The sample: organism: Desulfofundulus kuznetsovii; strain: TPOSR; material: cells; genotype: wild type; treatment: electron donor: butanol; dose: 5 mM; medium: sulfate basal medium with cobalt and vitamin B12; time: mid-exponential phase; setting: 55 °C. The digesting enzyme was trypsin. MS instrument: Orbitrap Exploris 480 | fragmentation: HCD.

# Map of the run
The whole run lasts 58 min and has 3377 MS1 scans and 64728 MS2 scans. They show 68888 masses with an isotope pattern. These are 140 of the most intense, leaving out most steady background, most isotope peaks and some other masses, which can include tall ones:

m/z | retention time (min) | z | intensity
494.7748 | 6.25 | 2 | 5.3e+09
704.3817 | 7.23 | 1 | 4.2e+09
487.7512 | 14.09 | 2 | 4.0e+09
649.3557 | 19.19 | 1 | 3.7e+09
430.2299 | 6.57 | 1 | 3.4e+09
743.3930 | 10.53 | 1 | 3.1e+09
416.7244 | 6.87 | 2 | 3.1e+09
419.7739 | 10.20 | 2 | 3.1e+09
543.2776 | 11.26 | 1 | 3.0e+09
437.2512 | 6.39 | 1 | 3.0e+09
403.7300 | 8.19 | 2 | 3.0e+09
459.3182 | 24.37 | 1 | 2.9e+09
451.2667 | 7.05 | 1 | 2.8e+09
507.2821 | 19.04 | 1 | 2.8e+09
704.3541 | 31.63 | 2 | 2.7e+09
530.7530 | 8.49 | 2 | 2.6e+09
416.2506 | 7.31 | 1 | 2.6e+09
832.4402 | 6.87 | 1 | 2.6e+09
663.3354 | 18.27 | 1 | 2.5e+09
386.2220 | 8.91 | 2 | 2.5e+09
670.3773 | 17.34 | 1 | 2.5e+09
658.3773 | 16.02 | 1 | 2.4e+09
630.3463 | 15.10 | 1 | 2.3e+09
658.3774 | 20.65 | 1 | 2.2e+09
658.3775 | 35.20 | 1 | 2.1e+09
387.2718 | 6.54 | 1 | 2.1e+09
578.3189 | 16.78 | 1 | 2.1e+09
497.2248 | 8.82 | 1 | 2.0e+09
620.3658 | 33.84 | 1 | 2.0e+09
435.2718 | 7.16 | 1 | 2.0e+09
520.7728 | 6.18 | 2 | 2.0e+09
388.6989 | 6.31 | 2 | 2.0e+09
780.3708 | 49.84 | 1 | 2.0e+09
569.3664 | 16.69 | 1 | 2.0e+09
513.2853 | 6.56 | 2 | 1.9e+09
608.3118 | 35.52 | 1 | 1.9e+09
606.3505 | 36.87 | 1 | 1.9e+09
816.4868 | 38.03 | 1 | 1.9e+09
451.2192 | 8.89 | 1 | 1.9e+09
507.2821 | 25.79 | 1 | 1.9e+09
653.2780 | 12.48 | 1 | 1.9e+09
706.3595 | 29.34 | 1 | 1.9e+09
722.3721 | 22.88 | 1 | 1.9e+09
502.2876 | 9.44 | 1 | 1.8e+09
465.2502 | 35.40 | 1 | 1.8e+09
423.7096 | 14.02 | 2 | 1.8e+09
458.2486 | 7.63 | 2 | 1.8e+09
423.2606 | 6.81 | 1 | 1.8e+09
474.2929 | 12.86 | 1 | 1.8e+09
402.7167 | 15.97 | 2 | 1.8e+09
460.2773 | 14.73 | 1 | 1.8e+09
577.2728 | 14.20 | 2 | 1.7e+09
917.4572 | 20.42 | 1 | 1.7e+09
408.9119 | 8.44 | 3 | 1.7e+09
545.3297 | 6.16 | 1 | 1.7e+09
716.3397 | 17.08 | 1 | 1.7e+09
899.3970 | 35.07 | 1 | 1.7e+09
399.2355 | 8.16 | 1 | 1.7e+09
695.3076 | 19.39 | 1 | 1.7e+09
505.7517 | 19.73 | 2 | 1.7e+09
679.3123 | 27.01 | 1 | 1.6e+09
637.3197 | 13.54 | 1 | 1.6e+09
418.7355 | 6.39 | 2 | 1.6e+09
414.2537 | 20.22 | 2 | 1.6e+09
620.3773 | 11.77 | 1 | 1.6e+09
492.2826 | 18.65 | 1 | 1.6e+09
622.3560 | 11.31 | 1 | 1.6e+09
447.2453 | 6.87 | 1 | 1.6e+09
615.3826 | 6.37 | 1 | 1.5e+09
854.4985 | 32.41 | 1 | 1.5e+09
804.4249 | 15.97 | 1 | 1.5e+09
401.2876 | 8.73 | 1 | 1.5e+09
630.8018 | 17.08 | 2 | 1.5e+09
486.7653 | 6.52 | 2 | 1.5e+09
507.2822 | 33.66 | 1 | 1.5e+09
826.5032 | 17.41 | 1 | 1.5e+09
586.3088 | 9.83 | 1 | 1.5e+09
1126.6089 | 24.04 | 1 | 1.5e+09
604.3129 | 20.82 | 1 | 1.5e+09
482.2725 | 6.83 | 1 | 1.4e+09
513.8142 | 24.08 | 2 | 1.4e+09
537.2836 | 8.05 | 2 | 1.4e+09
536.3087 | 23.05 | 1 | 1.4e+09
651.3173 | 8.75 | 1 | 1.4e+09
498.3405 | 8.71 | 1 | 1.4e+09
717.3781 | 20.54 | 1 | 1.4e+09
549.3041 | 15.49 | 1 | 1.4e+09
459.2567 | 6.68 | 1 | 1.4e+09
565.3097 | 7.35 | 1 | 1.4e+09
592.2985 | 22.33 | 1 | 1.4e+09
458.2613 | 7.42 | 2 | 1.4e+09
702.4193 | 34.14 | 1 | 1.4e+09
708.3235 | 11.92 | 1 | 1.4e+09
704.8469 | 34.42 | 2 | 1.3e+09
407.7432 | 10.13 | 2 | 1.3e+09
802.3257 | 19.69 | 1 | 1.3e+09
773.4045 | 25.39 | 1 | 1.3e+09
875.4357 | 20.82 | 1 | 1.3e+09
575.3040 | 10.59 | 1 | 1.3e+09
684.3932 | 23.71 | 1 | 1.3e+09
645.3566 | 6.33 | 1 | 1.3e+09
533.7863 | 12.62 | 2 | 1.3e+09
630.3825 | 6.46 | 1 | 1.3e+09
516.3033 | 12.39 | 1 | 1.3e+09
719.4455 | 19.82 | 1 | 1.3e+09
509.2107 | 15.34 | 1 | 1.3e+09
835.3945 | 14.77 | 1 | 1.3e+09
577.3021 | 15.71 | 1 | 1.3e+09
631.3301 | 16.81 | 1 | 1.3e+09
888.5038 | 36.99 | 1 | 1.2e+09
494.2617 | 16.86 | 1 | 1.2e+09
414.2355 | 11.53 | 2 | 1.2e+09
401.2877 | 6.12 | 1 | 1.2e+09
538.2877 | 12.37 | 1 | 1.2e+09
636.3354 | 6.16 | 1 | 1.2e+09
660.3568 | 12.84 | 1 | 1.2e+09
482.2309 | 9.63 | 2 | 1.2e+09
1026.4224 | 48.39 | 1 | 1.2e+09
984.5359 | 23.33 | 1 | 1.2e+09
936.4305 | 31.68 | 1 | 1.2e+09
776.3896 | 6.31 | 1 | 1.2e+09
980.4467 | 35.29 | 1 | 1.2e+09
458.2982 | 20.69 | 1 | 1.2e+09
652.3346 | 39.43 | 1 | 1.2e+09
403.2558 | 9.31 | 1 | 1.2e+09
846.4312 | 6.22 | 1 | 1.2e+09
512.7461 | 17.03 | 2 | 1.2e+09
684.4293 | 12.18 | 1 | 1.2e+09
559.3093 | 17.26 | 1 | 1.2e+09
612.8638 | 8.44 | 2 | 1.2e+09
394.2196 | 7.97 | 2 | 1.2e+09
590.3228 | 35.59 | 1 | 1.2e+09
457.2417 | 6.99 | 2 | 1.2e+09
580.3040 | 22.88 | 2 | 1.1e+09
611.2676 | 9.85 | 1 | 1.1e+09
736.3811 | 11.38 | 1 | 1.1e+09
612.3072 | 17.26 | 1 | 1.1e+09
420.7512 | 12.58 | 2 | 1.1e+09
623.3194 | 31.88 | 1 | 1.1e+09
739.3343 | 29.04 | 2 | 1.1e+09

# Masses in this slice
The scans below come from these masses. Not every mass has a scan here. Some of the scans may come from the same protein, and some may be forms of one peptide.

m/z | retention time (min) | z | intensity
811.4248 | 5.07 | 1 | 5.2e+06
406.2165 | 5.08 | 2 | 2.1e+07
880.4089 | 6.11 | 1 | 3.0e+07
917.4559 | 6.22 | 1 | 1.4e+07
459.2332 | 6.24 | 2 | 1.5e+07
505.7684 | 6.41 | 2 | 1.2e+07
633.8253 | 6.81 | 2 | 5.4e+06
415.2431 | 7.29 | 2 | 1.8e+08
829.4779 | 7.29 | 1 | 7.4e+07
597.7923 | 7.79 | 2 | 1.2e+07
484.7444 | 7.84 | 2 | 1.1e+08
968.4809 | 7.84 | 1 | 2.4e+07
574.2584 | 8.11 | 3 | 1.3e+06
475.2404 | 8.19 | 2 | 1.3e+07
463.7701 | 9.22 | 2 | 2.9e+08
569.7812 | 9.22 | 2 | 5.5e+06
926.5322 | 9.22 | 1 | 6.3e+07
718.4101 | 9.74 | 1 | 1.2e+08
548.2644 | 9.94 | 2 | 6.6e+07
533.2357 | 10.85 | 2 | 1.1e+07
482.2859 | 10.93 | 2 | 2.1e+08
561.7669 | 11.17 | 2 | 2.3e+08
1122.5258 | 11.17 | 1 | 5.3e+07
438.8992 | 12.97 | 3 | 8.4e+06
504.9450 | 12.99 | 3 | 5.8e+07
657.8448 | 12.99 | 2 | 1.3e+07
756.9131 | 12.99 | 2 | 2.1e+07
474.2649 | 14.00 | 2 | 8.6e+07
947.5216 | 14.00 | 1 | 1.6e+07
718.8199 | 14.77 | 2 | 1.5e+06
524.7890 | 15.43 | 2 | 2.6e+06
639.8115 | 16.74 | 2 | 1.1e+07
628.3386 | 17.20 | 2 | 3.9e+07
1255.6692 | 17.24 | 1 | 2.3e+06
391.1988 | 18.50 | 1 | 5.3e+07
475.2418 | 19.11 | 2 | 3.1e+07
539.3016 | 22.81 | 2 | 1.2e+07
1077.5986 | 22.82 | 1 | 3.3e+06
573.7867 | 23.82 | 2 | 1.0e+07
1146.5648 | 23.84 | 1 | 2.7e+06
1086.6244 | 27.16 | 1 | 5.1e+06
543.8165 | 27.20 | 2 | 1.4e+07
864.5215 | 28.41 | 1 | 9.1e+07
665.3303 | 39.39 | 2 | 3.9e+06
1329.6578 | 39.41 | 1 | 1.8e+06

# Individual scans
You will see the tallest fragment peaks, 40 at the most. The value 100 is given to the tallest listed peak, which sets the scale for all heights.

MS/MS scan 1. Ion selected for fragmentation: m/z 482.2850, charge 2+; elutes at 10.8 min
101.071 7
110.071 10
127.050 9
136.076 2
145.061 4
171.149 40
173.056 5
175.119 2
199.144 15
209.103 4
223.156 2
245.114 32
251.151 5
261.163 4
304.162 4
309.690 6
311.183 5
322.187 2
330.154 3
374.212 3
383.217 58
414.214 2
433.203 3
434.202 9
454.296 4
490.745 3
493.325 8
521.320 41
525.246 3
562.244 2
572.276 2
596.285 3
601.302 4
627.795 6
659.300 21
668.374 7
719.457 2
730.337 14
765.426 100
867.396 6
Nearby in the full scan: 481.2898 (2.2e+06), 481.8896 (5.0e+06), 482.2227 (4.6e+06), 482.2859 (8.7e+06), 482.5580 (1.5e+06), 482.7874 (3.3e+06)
Fragment ions: y2 +PE = 245.11, y6 = 668.37, y7 +P = 765.43, y7(2+) = 383.22, b2 +VV = 199.14, b7 = 719.46, y7-H2O(2+) = 374.21, a2 = 171.15, internal-PGR = 311.18, internal-PGRPI = 521.32
Peptide matches:
1. VVPGRPIPE - very low, 25%
From: Formate--tetrahydrofolate ligase (fhs, A0A1M6DXT7, Desulfofundulus thermosubterraneus), if the peptide is right

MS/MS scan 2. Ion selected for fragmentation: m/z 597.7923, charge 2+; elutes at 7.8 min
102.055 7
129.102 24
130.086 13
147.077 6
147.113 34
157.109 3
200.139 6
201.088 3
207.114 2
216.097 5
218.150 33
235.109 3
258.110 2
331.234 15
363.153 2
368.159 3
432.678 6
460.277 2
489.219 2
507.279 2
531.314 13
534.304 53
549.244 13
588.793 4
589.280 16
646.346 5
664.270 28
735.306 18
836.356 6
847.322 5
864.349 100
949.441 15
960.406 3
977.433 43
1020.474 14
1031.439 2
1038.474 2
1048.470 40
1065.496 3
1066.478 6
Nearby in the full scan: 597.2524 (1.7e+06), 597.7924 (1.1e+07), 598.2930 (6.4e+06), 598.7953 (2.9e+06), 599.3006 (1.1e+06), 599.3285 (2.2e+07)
Fragment ions: y1 +K = 147.11, y2 +A = 218.15, y3 +L = 331.23, y4 +E = 460.28, y5 +A = 531.31, y6 +D = 646.35, y9 +NYD = 1038.47, b4 = 549.24, b5 +D = 664.27, b6 +A = 735.31, b6(2+) = 368.16, b7 +E = 864.35, b7(2+) = 432.68, b8 +L = 977.43, b8(2+) = 489.22, b9 +A = 1048.47, y1-H2O = 129.10, y1-NH3 = 130.09, y2-H2O = 200.14, b7-NH3 = 847.32, b8-NH3 = 960.41, b9-NH3 = 1031.44, a7 = 836.36, a8 = 949.44, a9 = 1020.47, precursor-NH3(2+) = 589.28, internal-AE = 201.09, imm(E) = 102.06
Peptide matches:
1. RNYDDAELAK - very high, 99%
From: Formate--tetrahydrofolate ligase (fhs, A0A1M6DXT7, Desulfofundulus thermosubterraneus)

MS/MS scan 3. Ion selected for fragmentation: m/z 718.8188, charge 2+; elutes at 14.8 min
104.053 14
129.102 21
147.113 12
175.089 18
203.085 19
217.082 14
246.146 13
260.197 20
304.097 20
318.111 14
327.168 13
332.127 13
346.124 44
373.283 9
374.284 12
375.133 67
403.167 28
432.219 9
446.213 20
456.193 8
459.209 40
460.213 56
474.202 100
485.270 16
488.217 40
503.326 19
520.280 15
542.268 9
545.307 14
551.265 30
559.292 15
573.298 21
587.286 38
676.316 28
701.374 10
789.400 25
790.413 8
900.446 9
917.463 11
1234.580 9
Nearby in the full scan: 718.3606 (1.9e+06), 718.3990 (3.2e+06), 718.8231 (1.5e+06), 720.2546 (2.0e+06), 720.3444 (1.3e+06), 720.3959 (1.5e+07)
Fragment ions: y1 +K = 147.11, y6 = 676.32, y7 +I = 789.40, y8 +Q = 917.46, b2 +MA = 203.09, b3 +D = 318.11, y1-H2O = 129.10, y4-NH3 = 459.21, y9-H2O(2+) = 551.27, a2 = 175.09, imm(M) = 104.05
Peptide matches:
1. MADW[Oxidation]QIAEEAEK - high, 90%
From: Formate--tetrahydrofolate ligase (fhs, A0A1M6DXT7, Desulfofundulus thermosubterraneus)

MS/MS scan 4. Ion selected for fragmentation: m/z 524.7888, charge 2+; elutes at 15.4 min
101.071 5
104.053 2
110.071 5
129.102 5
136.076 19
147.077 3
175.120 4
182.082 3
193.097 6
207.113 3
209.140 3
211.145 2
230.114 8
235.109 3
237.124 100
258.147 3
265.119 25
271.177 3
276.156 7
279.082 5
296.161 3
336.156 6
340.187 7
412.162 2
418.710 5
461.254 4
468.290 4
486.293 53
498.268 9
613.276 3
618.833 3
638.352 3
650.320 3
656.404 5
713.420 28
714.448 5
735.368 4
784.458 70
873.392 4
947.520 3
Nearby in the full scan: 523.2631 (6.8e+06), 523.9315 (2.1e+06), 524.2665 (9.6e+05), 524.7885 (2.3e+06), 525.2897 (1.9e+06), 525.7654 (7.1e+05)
Fragment ions: y2 +EK = 276.16, y4 +PI = 486.29, y6 +GI = 656.40, y7 +G = 713.42, y8 +A = 784.46, y9 +Y = 947.52, b2 +TY = 265.12, b3 +A = 336.16, y1-H2O = 129.10, y2-H2O = 258.15, a2 = 237.12, internal-YA-CO = 207.11, internal-IP = 211.15, internal-YA = 235.11, internal-PIE = 340.19, imm(Y) = 136.08
Peptide matches:
1. TYAGGIPIEK - very high, 99%
From: Malate dehydrogenase (mdh, A0A1M6BJ77, Desulfofundulus thermosubterraneus)

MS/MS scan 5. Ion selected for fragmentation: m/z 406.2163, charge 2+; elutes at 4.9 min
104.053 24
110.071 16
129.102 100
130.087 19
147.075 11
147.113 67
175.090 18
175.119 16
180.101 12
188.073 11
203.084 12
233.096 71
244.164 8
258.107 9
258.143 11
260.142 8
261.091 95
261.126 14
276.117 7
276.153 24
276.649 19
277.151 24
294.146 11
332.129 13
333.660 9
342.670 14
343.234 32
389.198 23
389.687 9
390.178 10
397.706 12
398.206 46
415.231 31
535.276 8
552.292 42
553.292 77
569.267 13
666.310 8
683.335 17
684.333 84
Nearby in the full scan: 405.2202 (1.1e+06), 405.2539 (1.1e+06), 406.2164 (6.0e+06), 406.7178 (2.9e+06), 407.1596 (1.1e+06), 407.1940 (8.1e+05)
Fragment ions: y1 +K = 147.11, y2 +P = 244.16, y5 +GGG = 415.23, y6 +H = 552.29, y6(2+) = 276.65, y7 +M = 683.34, b2 +KM = 260.14, y1-H2O = 129.10, y1-NH3 = 130.09, y5-NH3 = 398.21, y7-NH3 = 666.31, y7-NH3(2+) = 333.66, precursor-NH3(2+) = 397.71, imm(M) = 104.05, imm(H) = 110.07
Peptide matches:
1. KMHGGGPK - very high, 99%
From: Formate--tetrahydrofolate ligase (fhs, A0A1M6DXT7, Desulfofundulus thermosubterraneus)

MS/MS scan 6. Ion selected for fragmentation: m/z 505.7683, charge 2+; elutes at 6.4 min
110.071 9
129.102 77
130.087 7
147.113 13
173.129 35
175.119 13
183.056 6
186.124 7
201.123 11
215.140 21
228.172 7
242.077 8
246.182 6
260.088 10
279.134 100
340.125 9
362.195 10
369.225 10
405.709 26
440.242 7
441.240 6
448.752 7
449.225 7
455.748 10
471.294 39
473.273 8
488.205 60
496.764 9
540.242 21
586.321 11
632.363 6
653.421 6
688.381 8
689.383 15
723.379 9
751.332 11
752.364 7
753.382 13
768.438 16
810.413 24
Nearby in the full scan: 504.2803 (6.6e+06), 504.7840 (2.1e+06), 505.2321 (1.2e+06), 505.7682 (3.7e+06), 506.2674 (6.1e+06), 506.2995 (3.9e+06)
Fragment ions: y1 +K = 147.11, y4 +PNL = 471.29, y5 +D = 586.32, y6 +H = 723.38, y6(2+) = 362.20, y7 +S = 810.41, y7(2+) = 405.71, b2 +SL = 201.12, b5 +SHD = 540.24, b7 +PN = 751.33, y1-H2O = 129.10, y1-NH3 = 130.09, a2 = 173.13, precursor-H2O(2+) = 496.76, internal-SHD = 340.13, imm(H) = 110.07
Peptide matches:
1. SLSHDPNLK - very high, 99%
From: a variant or close relative of Formate--tetrahydrofolate ligase (fhs, A0A1M6DXT7, Desulfofundulus thermosubterraneus)

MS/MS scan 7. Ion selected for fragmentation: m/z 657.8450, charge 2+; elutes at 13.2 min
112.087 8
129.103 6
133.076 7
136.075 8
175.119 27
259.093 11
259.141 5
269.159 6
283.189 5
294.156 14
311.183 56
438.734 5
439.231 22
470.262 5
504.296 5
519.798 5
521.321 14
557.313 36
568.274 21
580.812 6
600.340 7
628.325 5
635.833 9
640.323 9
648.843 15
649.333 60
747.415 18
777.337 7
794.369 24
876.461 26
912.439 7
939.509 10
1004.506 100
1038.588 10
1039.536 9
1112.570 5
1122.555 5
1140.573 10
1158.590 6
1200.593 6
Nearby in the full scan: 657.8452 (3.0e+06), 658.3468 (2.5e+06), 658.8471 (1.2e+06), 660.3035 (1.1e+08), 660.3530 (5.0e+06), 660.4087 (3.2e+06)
Fragment ions: y1 +R = 175.12, y3 +YT = 439.23, y4 +E = 568.27, y6 +PE = 794.37, y8 +PI = 1004.51, y9(2+) +R = 580.81, b3 +PGR = 311.18, b5 +PI = 521.32, b7 +PE = 747.42, b8 +E = 876.46, b8(2+) = 438.73, b10 +YT = 1140.57, y2-NH3 = 259.14, y6-NH3 = 777.34, y10-NH3 = 1200.59, b3-NH3 = 294.16, b5-NH3 = 504.30, b10-H2O = 1122.56, a3 = 283.19, a10 = 1112.57, precursor-H2O(2+) = 648.84, precursor-NH3(2+) = 649.33, internal-EE = 259.09, imm(R-NH3) = 112.09, imm(Y) = 136.08
Peptide matches:
1. PGRPIPEEYTR - very high, 99%
From: Formate--tetrahydrofolate ligase (fhs, A0A1M6DXT7, Desulfofundulus thermosubterraneus)

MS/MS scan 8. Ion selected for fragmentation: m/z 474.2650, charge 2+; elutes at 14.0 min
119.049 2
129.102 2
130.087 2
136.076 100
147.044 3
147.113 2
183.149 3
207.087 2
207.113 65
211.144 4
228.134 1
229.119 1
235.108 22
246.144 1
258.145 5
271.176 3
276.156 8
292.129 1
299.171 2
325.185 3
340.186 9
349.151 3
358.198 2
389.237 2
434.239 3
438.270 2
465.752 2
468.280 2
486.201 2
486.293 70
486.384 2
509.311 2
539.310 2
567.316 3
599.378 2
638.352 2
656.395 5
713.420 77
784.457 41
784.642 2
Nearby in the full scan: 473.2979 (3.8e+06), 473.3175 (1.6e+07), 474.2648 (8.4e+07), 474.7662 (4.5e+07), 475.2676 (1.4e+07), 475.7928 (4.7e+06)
Compared with scan 4, the neutral mass is about 101.05 Da lighter. Shared peaks include that scan's y2, y4, y6, y7 and y8. Shifted by that mass: that scan's b3 to 235.11 (b2 here).
Fragment ions: y1 +K = 147.11, y2 +E = 276.16, y3 +I = 389.24, y4 +P = 486.29, y5 +I = 599.38, y6 +G = 656.40, y7 +G = 713.42, y8 +A = 784.46, b2 +YA = 235.11, b3 +G = 292.13, b4 +G = 349.15, y1-H2O = 129.10, y1-NH3 = 130.09, y2-H2O = 258.15, y4-H2O = 468.28, a2 = 207.11, precursor-NH3(2+) = 465.75, internal-IP-CO = 183.15, internal-IP = 211.14, internal-GGI = 228.13, internal-AGGI = 299.17, internal-GGIP = 325.19, internal-PIE = 340.19, imm(Y) = 136.08
Peptide matches:
1. YAGGIPIEK - very high, 99%
From: Malate dehydrogenase (mdh, A0A1M6BJ77, Desulfofundulus thermosubterraneus)

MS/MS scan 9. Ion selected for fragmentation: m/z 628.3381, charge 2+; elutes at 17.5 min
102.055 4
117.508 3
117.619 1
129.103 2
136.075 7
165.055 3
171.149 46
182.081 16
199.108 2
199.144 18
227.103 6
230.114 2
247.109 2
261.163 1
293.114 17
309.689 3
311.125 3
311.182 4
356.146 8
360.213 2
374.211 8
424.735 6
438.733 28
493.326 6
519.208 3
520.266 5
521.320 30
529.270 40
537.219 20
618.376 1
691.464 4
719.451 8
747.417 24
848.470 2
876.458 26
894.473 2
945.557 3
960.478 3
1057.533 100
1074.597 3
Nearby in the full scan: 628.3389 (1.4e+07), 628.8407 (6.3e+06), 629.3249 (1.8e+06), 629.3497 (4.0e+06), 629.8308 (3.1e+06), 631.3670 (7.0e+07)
Fragment ions: y1 +Y = 182.08, y2 +E = 311.13, y4 +PE = 537.22, y8 = 960.48, y9 +P = 1057.53, y9(2+) = 529.27, b2 +VV = 199.14, b7 = 719.45, b9 +PE = 945.56, b10 +E = 1074.60, y2-H2O = 293.11, y4-H2O = 519.21, y9-H2O(2+) = 520.27, a2 = 171.15, a7 = 691.46, internal-PE-CO = 199.11, internal-PE = 227.10, internal-PGR = 311.18, internal-PEE = 356.15, internal-PGRPI = 521.32, internal-PGRPIP = 618.38, imm(E) = 102.06, imm(Y) = 136.08
Peptide matches:
1. VVPGRPIPEEY - very high, 99%
From: Formate--tetrahydrofolate ligase (fhs, A0A1M6DXT7, Desulfofundulus thermosubterraneus)

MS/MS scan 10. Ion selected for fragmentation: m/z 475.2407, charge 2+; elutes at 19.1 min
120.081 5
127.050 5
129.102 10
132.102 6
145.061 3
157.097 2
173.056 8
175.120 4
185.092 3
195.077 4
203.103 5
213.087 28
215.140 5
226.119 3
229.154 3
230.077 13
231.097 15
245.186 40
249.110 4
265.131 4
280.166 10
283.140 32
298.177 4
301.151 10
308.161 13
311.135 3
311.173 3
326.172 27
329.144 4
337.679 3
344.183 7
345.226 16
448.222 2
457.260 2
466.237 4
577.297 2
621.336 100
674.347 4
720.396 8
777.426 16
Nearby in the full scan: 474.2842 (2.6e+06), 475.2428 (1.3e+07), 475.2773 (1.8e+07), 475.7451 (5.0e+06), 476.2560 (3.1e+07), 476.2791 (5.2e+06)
Fragment ions: y1 +R = 175.12, y3 +GI = 345.23, y5 +FE = 621.34, y5(2+) = 311.17, y6 +V = 720.40, y7 +G = 777.43, b2 +GD = 173.06, b3 +G = 230.08, b4 +V = 329.14, b4-H2O = 311.14, a2 = 145.06, a4 = 301.15, precursor-H2O(2+) = 466.24, internal-GV-CO = 129.10, internal-GV = 157.10, imm(F) = 120.08
Peptide matches:
1. GDGVFEGIR - very high, 99%
From: Branched-chain-amino-acid aminotransferase (ilvE, A0A1M6E5K7, Desulfofundulus thermosubterraneus)

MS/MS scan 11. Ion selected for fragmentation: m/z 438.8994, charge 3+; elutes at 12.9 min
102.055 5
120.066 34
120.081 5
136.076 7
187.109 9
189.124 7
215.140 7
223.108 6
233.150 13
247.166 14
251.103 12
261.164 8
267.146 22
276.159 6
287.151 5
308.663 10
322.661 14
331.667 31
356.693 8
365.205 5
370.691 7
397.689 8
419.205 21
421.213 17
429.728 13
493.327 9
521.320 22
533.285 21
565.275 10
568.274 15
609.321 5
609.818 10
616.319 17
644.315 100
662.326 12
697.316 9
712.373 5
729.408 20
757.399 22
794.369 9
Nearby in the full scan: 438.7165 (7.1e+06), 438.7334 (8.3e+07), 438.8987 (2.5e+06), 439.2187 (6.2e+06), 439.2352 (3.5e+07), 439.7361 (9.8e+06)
The same neutral mass as scan 7, at another charge and at about the same time. Recurring here: that scan's b5, y4 and y6.
Fragment ions: y4 = 568.27, y5 +E = 697.32, y6 +P = 794.37, y6(2+) = 397.69, y10(2+) = 609.32, b5 = 521.32, b5(2+) = 261.16, b7-H2O = 729.41, b7-H2O(2+) = 365.21, b8-H2O(2+) = 429.73, a5 = 493.33, imm(E) = 102.06, imm(Y) = 136.08
Peptide matches:
1. PGRPIPEEYTR - moderate, 80%
From: Formate--tetrahydrofolate ligase (fhs, A0A1M6DXT7, Desulfofundulus thermosubterraneus), if the peptide is right

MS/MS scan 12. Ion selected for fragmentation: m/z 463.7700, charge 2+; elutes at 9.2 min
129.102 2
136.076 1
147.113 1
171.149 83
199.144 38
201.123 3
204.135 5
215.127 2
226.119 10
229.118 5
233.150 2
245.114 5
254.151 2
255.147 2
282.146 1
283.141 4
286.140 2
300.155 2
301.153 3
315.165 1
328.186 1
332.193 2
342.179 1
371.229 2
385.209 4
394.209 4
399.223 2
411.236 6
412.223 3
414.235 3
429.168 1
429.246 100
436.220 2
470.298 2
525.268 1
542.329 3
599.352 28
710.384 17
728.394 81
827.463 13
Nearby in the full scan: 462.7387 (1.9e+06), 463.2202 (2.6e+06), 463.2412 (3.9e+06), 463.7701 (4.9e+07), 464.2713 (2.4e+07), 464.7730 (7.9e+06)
Fragment ions: y1 +K = 147.11, y2 +G = 204.14, y3 +Q = 332.19, y4 +P = 429.25, y4(2+) = 215.13, y5 +I = 542.33, y6 +G = 599.35, y7 +E = 728.39, y8 +V = 827.46, y8(2+) = 414.24, b2 +VV = 199.14, b3 +E = 328.19, b4 +G = 385.21, y1-H2O = 129.10, y3-NH3 = 315.17, y4-H2O = 411.24, y4-NH3 = 412.22, y7-H2O = 710.38, a2 = 171.15, internal-VE-CO = 201.12, internal-PQ = 226.12, internal-VE = 229.12, internal-EGI-H2O = 282.15, internal-PQG = 283.14, internal-VEG = 286.14, internal-EGI = 300.16, internal-VEGI = 399.22
Peptide matches:
1. VVEGIPQGK - very high, 99%
From: Malate dehydrogenase (mdh, A0A1M6BJ77, Desulfofundulus thermosubterraneus)

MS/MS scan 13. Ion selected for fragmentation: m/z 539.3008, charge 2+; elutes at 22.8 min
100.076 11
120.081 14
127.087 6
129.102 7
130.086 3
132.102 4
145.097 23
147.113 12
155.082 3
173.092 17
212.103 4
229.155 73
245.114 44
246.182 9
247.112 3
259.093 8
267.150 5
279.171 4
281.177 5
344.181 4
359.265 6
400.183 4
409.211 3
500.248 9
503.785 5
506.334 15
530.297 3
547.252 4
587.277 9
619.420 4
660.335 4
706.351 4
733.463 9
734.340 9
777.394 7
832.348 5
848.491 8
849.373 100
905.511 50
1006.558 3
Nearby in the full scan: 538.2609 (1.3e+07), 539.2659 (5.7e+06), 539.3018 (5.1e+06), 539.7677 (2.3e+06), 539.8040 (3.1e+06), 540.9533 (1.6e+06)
Fragment ions: y1 +K = 147.11, y2 +V = 246.18, y3 +I = 359.27, y4 +F = 506.33, y5 +I = 619.42, y6 +N = 733.46, y7 +D = 848.49, y8 +G = 905.51, y9 +T = 1006.56, y9(2+) = 503.79, b2 +AT = 173.09, y1-H2O = 129.10, y1-NH3 = 130.09, y2-NH3 = 229.16, b2-H2O = 155.08, b3-H2O = 212.10, a2 = 145.10, precursor-H2O(2+) = 530.30, internal-GDNI = 400.18, imm(F) = 120.08
Peptide matches:
1. ATGDNIFIVK - very high, 99%
From: Branched-chain-amino-acid aminotransferase (ilvE, A0A1M6E5K7, Desulfofundulus thermosubterraneus)

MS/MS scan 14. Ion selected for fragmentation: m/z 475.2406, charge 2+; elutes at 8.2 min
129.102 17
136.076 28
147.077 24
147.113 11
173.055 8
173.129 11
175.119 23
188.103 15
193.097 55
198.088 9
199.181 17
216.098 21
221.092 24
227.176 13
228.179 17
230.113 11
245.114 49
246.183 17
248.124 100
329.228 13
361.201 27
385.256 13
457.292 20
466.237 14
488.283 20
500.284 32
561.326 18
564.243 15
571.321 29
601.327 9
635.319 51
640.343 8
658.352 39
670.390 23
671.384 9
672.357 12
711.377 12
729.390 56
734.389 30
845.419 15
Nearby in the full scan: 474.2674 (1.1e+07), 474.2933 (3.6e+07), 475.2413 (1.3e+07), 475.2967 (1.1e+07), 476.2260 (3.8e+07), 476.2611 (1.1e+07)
Fragment ions: y1 +R = 175.12, y4 +EIA = 488.28, y5 +M[Oxidation] = 635.32, y6 +V = 734.39, b2 +NT = 216.10, y5-CH4SO = 571.32, y6-CH4SO = 670.39, b2-H2O = 198.09, a2 = 188.10, precursor-H2O(2+) = 466.24
Peptide matches:
1. NTVM[Oxidation]EIAR - moderate, 70%
From: Branched-chain-amino-acid aminotransferase (ilvE, A0A1M6E5K7, Desulfofundulus thermosubterraneus), if the peptide is right

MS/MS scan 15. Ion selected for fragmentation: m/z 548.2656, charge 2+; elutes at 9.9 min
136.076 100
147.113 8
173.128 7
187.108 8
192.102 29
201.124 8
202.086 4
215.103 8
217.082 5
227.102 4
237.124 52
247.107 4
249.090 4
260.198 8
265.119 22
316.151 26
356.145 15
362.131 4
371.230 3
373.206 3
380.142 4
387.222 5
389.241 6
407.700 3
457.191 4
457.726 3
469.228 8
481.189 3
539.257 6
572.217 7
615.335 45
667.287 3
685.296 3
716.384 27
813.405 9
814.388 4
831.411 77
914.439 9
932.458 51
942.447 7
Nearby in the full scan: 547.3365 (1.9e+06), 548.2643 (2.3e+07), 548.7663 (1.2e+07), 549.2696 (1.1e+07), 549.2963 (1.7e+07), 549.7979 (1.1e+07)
Fragment ions: y1 +K = 147.11, y2 +I = 260.20, y3 +E = 389.24, y5 +PE = 615.34, y6 +T = 716.38, y7 +D = 831.41, y8 +T = 932.46, b2 +YT = 265.12, b3 +D = 380.14, b4 +T = 481.19, y3-H2O = 371.23, y7-H2O = 813.41, y7-NH3 = 814.39, y7-NH3(2+) = 407.70, y8-H2O(2+) = 457.73, b2-H2O = 247.11, b3-H2O = 362.13, a2 = 237.12, precursor-H2O(2+) = 539.26, internal-TD = 217.08, internal-PE = 227.10, internal-PEE = 356.15, internal-TPEE = 457.19, internal-PEEI = 469.23, imm(Y) = 136.08
Peptide matches:
1. YTDTPEEIK - very high, 99%
From: Formate--tetrahydrofolate ligase (fhs, A0A1M6DXT7, Desulfofundulus thermosubterraneus)

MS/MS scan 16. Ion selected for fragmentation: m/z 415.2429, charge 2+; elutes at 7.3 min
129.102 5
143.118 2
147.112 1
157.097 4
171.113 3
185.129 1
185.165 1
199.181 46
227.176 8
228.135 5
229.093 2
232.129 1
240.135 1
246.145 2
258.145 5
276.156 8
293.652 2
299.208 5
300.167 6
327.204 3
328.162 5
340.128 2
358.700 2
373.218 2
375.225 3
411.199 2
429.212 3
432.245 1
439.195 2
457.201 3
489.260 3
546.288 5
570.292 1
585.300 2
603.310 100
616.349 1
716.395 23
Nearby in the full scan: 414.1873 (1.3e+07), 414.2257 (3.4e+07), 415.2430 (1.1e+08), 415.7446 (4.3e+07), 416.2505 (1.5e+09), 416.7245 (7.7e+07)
Fragment ions: y1 +K = 147.11, y2 +E = 276.16, y3 +V = 375.23, y4 +G = 432.25, y6 +GG = 546.29, y7 +G = 603.31, y8 +I = 716.40, y8(2+) = 358.70, b2 +II = 227.18, y1-H2O = 129.10, y2-H2O = 258.15, y7-H2O = 585.30, a2 = 199.18, internal-IG-CO = 143.12, internal-GV = 157.10, internal-IG = 171.11, internal-IGG = 228.14, internal-GGGG = 229.09
Peptide matches:
1. IIGGGGVEK - very high, 99%
From: Malate dehydrogenase (mdh, A0A1M6BJ77, Desulfofundulus thermosubterraneus)

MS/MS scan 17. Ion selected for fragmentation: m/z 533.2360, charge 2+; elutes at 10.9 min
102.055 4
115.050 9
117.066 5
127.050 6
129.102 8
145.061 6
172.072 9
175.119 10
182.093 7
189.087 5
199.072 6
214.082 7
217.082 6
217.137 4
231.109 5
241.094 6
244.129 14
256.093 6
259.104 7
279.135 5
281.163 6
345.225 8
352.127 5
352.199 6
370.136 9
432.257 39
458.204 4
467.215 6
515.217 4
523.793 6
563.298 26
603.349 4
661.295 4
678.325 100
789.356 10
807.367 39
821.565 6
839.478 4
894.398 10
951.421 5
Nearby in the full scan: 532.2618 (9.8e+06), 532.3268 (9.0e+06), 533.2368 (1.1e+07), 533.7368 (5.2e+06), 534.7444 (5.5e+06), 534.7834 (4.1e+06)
Fragment ions: y1 +R = 175.12, y3 +GL = 345.23, y4 +S = 432.26, y5 +M = 563.30, y6 +N[Deamidated] = 678.33, y7 +E = 807.37, y8 +S = 894.40, y9 +G = 951.42, b2 +GG = 115.05, b3 +G = 172.07, b4 +S = 259.10, y6-NH3 = 661.30, y7-H2O = 789.36, b4-H2O = 241.09, b5-H2O = 370.14, a4 = 231.11, internal-GS-CO = 117.07, internal-GS-H2O = 127.05, internal-GS = 145.06, internal-SE-CO = 189.09, internal-SE-H2O = 199.07, internal-SE = 217.08, imm(E) = 102.06
Peptide matches:
1. GGGSEN[Deamidated]MSGLR - moderate, 70%
2. GGGSEN[Deamidated]MSGIR - very low, 25%
I/L variants: identical fragment masses.
From: Fumarate hydratase subunit alpha (SAMN02745219_00424, A0A1M6BKT2, Desulfofundulus thermosubterraneus)

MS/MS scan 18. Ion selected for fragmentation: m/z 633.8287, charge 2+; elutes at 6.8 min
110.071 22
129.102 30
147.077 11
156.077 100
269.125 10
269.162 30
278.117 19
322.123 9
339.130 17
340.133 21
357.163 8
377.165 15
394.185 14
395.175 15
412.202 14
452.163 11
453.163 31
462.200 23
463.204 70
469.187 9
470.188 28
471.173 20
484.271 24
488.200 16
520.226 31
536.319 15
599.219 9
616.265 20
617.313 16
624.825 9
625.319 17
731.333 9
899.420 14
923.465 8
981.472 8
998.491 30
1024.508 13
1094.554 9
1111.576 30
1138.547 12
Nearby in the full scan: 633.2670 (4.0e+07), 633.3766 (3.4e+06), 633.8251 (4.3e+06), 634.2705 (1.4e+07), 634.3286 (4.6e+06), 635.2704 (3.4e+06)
Fragment ions: y1 +H = 156.08, y2 +I = 269.16, y5 +PAV = 536.32, y9 = 923.47, y10 +T = 1024.51, y11 +N = 1138.55, b7 = 731.33, b9 +PA = 899.42, b10 +V = 998.49, b11 +I = 1111.58, b7-H2O(2+) = 357.16, b10-NH3 = 981.47, b11-NH3 = 1094.55, precursor-H2O(2+) = 624.83, precursor-NH3(2+) = 625.32, imm(H) = 110.07
Peptide matches:
1. KNTGDNTPAVIH - very high, 99%
From: Fumarate hydratase subunit alpha (SAMN02745219_00424, A0A1M6BKT2, Desulfofundulus thermosubterraneus)

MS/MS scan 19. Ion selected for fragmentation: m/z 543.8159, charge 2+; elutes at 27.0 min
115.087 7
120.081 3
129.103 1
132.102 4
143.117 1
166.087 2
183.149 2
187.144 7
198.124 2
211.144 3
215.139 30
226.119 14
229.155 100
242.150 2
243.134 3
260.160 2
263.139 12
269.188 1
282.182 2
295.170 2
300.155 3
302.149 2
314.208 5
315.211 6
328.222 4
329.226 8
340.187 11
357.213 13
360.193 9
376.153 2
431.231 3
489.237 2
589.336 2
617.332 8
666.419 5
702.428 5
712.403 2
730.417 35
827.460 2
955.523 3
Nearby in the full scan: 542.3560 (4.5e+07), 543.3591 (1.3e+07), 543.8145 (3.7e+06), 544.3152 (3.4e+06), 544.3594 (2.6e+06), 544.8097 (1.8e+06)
Fragment ions: y1 +L = 132.10, y2 +Q = 260.16, y3 +P = 357.21, b5 = 617.33, b6 +L = 730.42, b8 +PQ = 955.52, y2-H2O = 242.15, y2-NH3 = 243.13, y3-NH3 = 340.19, b6-CH4SO = 666.42, b6-H2O = 712.40, a5 = 589.34, internal-M[Oxidation]EV = 376.15, internal-LM[Oxidation]EV = 489.24
Peptide matches:
1. KLM[Oxidation]EVLPQL - very high, 99%
From: Malate dehydrogenase (mdh, A0A1M6BJ77, Desulfofundulus thermosubterraneus)

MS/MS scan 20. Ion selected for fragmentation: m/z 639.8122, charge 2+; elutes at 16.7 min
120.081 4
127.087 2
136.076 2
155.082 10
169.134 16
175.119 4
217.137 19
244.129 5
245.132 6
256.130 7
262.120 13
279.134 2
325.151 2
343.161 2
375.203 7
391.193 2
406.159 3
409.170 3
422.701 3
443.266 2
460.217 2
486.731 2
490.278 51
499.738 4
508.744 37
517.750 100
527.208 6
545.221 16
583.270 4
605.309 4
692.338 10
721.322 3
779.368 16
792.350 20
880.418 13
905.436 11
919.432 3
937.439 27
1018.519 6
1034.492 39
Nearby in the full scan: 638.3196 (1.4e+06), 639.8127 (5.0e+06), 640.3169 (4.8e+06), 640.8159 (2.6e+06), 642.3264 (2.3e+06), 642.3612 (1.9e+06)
Fragment ions: y1 +R = 175.12, y4 +PAF = 490.28, y5 +D = 605.31, y6 +S = 692.34, y7 +S = 779.37, y8 +T = 880.42, y9 +G = 937.44, y10 +P = 1034.49, y10(2+) = 517.75, y11(2+) +M = 583.27, b2 +LM = 245.13, y9-H2O = 919.43, y9-H2O(2+) = 460.22, y10-H2O(2+) = 508.74, a2 = 217.14, internal-PG-CO = 127.09, internal-PG = 155.08, internal-PGT = 256.13, internal-PGTS = 343.16, internal-PGTSSD = 545.22, imm(F) = 120.08
Peptide matches:
1. LMPGTSSDPAFR - very high, 99%
From: Formate--tetrahydrofolate ligase (fhs, A0A1M6DXT7, Desulfofundulus thermosubterraneus)

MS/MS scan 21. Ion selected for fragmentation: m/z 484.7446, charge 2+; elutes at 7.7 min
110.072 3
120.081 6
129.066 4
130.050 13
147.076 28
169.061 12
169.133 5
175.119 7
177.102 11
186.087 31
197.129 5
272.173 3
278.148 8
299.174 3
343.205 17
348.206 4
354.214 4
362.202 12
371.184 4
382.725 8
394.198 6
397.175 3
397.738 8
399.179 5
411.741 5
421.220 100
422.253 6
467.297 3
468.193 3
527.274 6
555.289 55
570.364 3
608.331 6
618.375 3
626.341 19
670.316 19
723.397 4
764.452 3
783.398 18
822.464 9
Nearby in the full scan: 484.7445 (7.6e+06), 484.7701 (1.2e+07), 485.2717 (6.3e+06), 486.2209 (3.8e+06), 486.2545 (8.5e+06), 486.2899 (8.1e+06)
Fragment ions: y1 +R = 175.12, y2 +P = 272.17, y3 +A = 343.21, y5 +PD = 555.29, y5(2+) = 278.15, y6 +D = 670.32, y7 +I = 783.40, b2 +GQ = 186.09, b3 +I = 299.17, b2-NH3 = 169.06, b4-NH3 = 397.18
Peptide matches:
1. GQIDPDAPR - very high, 99%
From: Probable membrane transporter protein (SAMN02745219_00146, A0A1M6AHI6, Desulfofundulus thermosubterraneus)

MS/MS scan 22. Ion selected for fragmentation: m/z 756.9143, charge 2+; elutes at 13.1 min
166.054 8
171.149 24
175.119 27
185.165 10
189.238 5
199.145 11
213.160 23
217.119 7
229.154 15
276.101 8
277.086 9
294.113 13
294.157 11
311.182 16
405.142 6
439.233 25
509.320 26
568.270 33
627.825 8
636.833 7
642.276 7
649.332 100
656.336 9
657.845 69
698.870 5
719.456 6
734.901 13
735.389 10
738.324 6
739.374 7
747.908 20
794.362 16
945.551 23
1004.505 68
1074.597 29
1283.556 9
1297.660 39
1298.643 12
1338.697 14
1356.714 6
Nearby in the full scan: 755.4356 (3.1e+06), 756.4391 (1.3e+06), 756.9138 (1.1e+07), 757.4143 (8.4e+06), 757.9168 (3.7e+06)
Compared with scan 7, this peptide measures about 198.14 Da heavier. The two peak together, so the shorter may have broken off the longer in the ion source. Recurring here: scan 7's y1, y3, y4, y6 and y8. Moved by the same mass: that scan's b3 to 509.32 (b5 here), b5 to 719.46 (b7 here), b7 to 945.55 (b9 here), b8 to 1074.60 (b10 here), b10 to 1338.70 (b12 here).
Fragment ions: y1 +R = 175.12, y3 +YT = 439.23, y4 +E = 568.27, y6 +PE = 794.36, y8 +PI = 1004.51, y11(2+) +PGR = 657.85, b2 +VV = 199.15, b5 +PGR = 509.32, b7 +PI = 719.46, b9 +PE = 945.55, b10 +E = 1074.60, b12 +YT = 1338.70, y11-NH3 = 1297.66, y11-NH3(2+) = 649.33, y12-NH3(2+) = 698.87, a2 = 171.15, precursor-H2O(2+) = 747.91, internal-PGR = 311.18
Peptide matches:
1. VVPGRPIPEEYTR - very high, 99%
From: Formate--tetrahydrofolate ligase (fhs, A0A1M6DXT7, Desulfofundulus thermosubterraneus)

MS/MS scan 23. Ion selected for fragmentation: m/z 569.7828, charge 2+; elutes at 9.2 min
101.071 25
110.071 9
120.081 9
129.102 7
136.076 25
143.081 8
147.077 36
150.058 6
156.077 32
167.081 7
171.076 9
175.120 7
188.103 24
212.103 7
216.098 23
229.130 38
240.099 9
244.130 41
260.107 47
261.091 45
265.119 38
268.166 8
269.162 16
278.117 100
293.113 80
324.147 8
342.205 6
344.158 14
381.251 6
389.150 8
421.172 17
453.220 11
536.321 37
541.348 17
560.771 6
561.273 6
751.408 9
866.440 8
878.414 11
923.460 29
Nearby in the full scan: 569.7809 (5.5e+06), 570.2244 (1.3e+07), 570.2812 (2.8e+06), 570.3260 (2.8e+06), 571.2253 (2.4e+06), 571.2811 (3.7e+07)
Against scan 18, the neutral mass is about 128.09 Da lighter. Shared peaks include that scan's y1, y2, y5 and y9.
Fragment ions: y1 +H = 156.08, y2 +I = 269.16, y5 +PAV = 536.32, y7 +NT = 751.41, y8 +D = 866.44, y9 +G = 923.46, b2 +NT = 216.10, a2 = 188.10, precursor-H2O(2+) = 560.77, internal-PAV = 268.17, internal-PAVI = 381.25, imm(H) = 110.07, precursor-H2O(2+) iso1 = 561.27
Peptide matches:
1. NTGDNTPAVIH - high, 90%
From: Fumarate hydratase subunit alpha (SAMN02745219_00424, A0A1M6BKT2, Desulfofundulus thermosubterraneus)

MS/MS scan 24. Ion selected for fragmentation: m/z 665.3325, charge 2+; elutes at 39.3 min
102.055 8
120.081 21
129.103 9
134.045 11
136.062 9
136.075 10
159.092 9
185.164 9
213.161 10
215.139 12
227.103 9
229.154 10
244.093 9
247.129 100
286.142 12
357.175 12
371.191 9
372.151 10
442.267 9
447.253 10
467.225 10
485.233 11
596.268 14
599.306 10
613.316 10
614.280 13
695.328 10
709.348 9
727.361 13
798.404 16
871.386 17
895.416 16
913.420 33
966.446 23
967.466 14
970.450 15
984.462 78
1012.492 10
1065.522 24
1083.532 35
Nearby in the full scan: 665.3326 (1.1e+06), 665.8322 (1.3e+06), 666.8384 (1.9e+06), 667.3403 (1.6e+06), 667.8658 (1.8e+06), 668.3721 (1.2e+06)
Fragment ions: y1 +D = 134.05, y2 +I = 247.13, b3 +GGE = 244.09, b5 +GA = 372.15, b6 +L = 485.23, b7 +E = 614.28, b8 +L = 727.36, b9 +A = 798.40, b10 +D = 913.42, b11 +A = 984.46, b12 +V = 1083.53, b6-H2O = 467.23, b7-H2O = 596.27, b8-H2O = 709.35, b10-H2O = 895.42, b11-H2O = 966.45, b12-H2O = 1065.52, internal-VI-CO = 185.16, internal-VI = 213.16, internal-DAV = 286.14, internal-ADAV = 357.18, internal-EGAL = 371.19, imm(E) = 102.06
Peptide matches:
1. GGEGALELADAVID - very high, 99%
From: Formate--tetrahydrofolate ligase (fhs, A0A1M6DXT7, Desulfofundulus thermosubterraneus)

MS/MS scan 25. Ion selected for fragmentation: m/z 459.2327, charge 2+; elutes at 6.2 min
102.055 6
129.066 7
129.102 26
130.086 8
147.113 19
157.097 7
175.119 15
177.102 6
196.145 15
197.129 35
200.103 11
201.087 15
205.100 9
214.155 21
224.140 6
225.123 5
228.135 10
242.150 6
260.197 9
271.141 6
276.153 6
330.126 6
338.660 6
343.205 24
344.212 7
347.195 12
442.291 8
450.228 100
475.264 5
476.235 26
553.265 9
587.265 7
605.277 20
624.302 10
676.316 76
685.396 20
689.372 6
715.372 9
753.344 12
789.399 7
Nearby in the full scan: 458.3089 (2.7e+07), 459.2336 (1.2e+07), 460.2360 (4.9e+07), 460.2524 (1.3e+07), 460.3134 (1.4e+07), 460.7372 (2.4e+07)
Relative to scan 3, this peptide measures about 519.17 Da lighter. Recurring here: that scan's y1, y6 and y7.
Fragment ions: y1 +K = 147.11, y2 +E = 276.15, y3 +A = 347.20, y4 +E = 476.24, y5 +E = 605.28, y6 +A = 676.32, y6(2+) = 338.66, y7 +I = 789.40, b2 +QI = 242.15, y1-H2O = 129.10, y1-NH3 = 130.09, y5-H2O = 587.27, b2-H2O = 224.14, b2-NH3 = 225.12, b5-H2O = 553.27, b6-H2O = 624.30, b7-H2O = 753.34, a2 = 214.16, precursor-H2O(2+) = 450.23, internal-AE = 201.09, imm(E) = 102.06
Peptide matches:
1. QIAEEAEK - very high, 99%
From: Formate--tetrahydrofolate ligase (fhs, A0A1M6DXT7, Desulfofundulus thermosubterraneus)

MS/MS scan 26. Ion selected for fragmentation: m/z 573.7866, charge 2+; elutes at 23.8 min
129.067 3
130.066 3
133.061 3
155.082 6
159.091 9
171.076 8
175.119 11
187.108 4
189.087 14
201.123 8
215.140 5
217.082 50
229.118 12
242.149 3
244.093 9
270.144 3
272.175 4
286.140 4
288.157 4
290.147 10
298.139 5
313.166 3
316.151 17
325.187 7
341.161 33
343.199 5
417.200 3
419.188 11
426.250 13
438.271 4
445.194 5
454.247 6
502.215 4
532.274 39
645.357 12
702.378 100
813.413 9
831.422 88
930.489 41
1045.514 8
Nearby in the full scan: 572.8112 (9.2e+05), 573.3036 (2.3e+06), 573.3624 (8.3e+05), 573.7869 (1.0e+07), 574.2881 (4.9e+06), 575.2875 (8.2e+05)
Fragment ions: y1 +R = 175.12, y2 +D = 290.15, y3 +E = 419.19, y4 +L = 532.27, y5 +I = 645.36, y6 +G = 702.38, y7 +E = 831.42, y8 +V = 930.49, y9 +D = 1045.51, b2 +TD = 217.08, b3 +V = 316.15, b4 +E = 445.19, b5 +G = 502.22, y7-H2O = 813.41, b3-H2O = 298.14, a2 = 189.09, a3 = 288.16, a4 = 417.20, internal-VE-CO = 201.12, internal-VE = 229.12, internal-VEG = 286.14
Peptide matches:
1. TDVEGILEDR - very high, 99%
From: Acetylglutamate kinase (argB, A0A1M6J1V5, Desulfofundulus thermosubterraneus)

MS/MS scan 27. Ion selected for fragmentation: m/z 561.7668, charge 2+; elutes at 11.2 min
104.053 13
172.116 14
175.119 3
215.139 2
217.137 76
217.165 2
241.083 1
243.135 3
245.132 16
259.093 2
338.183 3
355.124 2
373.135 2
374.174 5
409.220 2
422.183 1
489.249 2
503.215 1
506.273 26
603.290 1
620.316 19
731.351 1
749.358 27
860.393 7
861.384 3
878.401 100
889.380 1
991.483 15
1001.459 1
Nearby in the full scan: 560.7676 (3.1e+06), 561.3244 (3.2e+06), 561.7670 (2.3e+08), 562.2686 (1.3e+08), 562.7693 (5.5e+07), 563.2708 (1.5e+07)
Fragment ions: y1 +R = 175.12, y2 +Y = 338.18, y3 +A = 409.22, y4 +P = 506.27, y5 +N = 620.32, y6 +E = 749.36, y7 +E = 878.40, y8 +I = 991.48, b2 +MI = 245.13, b3 +E = 374.17, b4 +E = 503.22, y4-NH3 = 489.25, y5-NH3 = 603.29, y6-H2O = 731.35, y7-H2O = 860.39, a2 = 217.14, internal-IE-CO = 215.14, internal-EE-H2O = 241.08, internal-IE = 243.14, internal-EE = 259.09, internal-EEN-H2O = 355.12, internal-EEN = 373.14, imm(M) = 104.05
Peptide matches:
1. MIEENPAYR - very high, 99%
From: Formate--tetrahydrofolate ligase (fhs, A0A1M6DXT7, Desulfofundulus thermosubterraneus)

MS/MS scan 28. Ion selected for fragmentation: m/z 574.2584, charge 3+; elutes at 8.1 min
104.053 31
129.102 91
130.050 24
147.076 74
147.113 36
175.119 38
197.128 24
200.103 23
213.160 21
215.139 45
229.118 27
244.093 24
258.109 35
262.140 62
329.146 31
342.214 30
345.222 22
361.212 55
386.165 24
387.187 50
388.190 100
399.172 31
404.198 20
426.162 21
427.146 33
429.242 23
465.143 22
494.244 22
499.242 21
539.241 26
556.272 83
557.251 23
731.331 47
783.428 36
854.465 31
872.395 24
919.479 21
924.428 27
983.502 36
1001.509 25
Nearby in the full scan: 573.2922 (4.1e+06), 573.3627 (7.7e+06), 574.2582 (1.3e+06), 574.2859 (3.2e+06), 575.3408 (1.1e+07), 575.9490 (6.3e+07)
Fragment ions: y1 +K = 147.11, y8 = 924.43, y12(2+) = 731.33, b6(2+) = 399.17, y1-H2O = 129.10, imm(M) = 104.05
Peptide matches:
1. MQHERN[Deamidated]YDDAELAK - low, 50%
From: Formate--tetrahydrofolate ligase (fhs, A0A1M6DXT7, Desulfofundulus thermosubterraneus), if the peptide is right

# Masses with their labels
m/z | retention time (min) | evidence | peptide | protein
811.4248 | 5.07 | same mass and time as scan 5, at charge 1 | KMHGGGPK | fhs
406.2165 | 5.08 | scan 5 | KMHGGGPK | fhs
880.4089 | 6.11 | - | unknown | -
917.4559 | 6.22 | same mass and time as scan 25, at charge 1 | QIAEEAEK | fhs
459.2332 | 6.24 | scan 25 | QIAEEAEK | fhs
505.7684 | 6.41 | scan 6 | SLSHDPNLK | a variant or close relative of fhs
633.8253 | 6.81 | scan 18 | KNTGDNTPAVIH | Fumarate hydratase subunit alpha (A0A1M6BKT2)
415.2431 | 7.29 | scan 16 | IIGGGGVEK | mdh
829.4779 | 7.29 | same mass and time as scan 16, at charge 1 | IIGGGGVEK | mdh
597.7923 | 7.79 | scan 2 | RNYDDAELAK | fhs
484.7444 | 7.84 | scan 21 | GQIDPDAPR | Probable membrane transporter protein (A0A1M6AHI6)
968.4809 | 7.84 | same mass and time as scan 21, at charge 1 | GQIDPDAPR | Probable membrane transporter protein (A0A1M6AHI6)
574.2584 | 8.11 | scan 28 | MQHERN[Deamidated]YDDAELAK (uncertain) | fhs, if the peptide is right
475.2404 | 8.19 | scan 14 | NTVM[Oxidation]EIAR (uncertain) | ilvE, if the peptide is right
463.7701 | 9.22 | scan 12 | VVEGIPQGK | mdh
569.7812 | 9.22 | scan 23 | NTGDNTPAVIH | Fumarate hydratase subunit alpha (A0A1M6BKT2)
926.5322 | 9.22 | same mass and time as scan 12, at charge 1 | VVEGIPQGK | mdh
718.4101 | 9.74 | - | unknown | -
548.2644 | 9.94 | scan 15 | YTDTPEEIK | fhs
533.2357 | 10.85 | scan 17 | GGGSEN[Deamidated]MSGLR (I or L uncertain) | Fumarate hydratase subunit alpha (A0A1M6BKT2)
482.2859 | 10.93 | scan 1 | VVPGRPIPE (only a guess) | fhs, if the peptide is right
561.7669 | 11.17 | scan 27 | MIEENPAYR | fhs
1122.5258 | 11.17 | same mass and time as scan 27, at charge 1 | MIEENPAYR | fhs
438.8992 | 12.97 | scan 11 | PGRPIPEEYTR (uncertain) | fhs, if the peptide is right
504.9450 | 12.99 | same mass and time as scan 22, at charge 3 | VVPGRPIPEEYTR | fhs
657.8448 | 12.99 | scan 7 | PGRPIPEEYTR | fhs
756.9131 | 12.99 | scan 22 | VVPGRPIPEEYTR | fhs
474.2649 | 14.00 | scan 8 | YAGGIPIEK | mdh
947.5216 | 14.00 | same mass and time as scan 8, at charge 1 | YAGGIPIEK | mdh
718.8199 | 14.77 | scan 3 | MADW[Oxidation]QIAEEAEK | fhs
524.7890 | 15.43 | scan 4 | TYAGGIPIEK | mdh
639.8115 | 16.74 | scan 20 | LMPGTSSDPAFR | fhs
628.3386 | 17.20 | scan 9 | VVPGRPIPEEY | fhs
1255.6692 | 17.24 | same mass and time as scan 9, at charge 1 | VVPGRPIPEEY | fhs
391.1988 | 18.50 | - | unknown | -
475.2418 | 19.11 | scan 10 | GDGVFEGIR | ilvE
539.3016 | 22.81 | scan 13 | ATGDNIFIVK | ilvE
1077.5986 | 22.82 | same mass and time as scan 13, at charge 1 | ATGDNIFIVK | ilvE
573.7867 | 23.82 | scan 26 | TDVEGILEDR | argB
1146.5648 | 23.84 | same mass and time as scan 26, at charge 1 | TDVEGILEDR | argB
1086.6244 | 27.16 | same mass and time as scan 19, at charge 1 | KLM[Oxidation]EVLPQL | mdh
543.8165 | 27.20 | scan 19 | KLM[Oxidation]EVLPQL | mdh
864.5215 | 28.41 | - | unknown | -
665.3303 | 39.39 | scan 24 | GGEGALELADAVID | fhs
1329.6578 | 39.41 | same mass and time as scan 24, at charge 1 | GGEGALELADAVID | fhs

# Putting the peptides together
- Scans 2, 3, 5, 6, 7, 9, 15, 20, 22, 24, 25 and 27: 12 peptides of Formate--tetrahydrofolate ligase (fhs, A0A1M6DXT7, Desulfofundulus thermosubterraneus) or of its close relatives. Scans 1, 11 and 28 may belong here too.
- Scans 4, 8, 12, 16 and 19: 5 peptides of Malate dehydrogenase (mdh, A0A1M6BJ77, Desulfofundulus thermosubterraneus). These scans cover residues 35-43, 187-196, 271-279 and 302-310 of its 310 residues.
- Scans 10 and 13: 2 peptides of Branched-chain-amino-acid aminotransferase (ilvE, A0A1M6E5K7, Desulfofundulus thermosubterraneus). These scans cover residues 29-37 and 185-194 of its 302 residues. Scan 14 may belong here too.
- Scans 17, 18 and 23: 3 peptides of Fumarate hydratase subunit alpha (SAMN02745219_00424, A0A1M6BKT2, Desulfofundulus thermosubterraneus). These scans cover residues 118-129 and 146-156 of its 280 residues.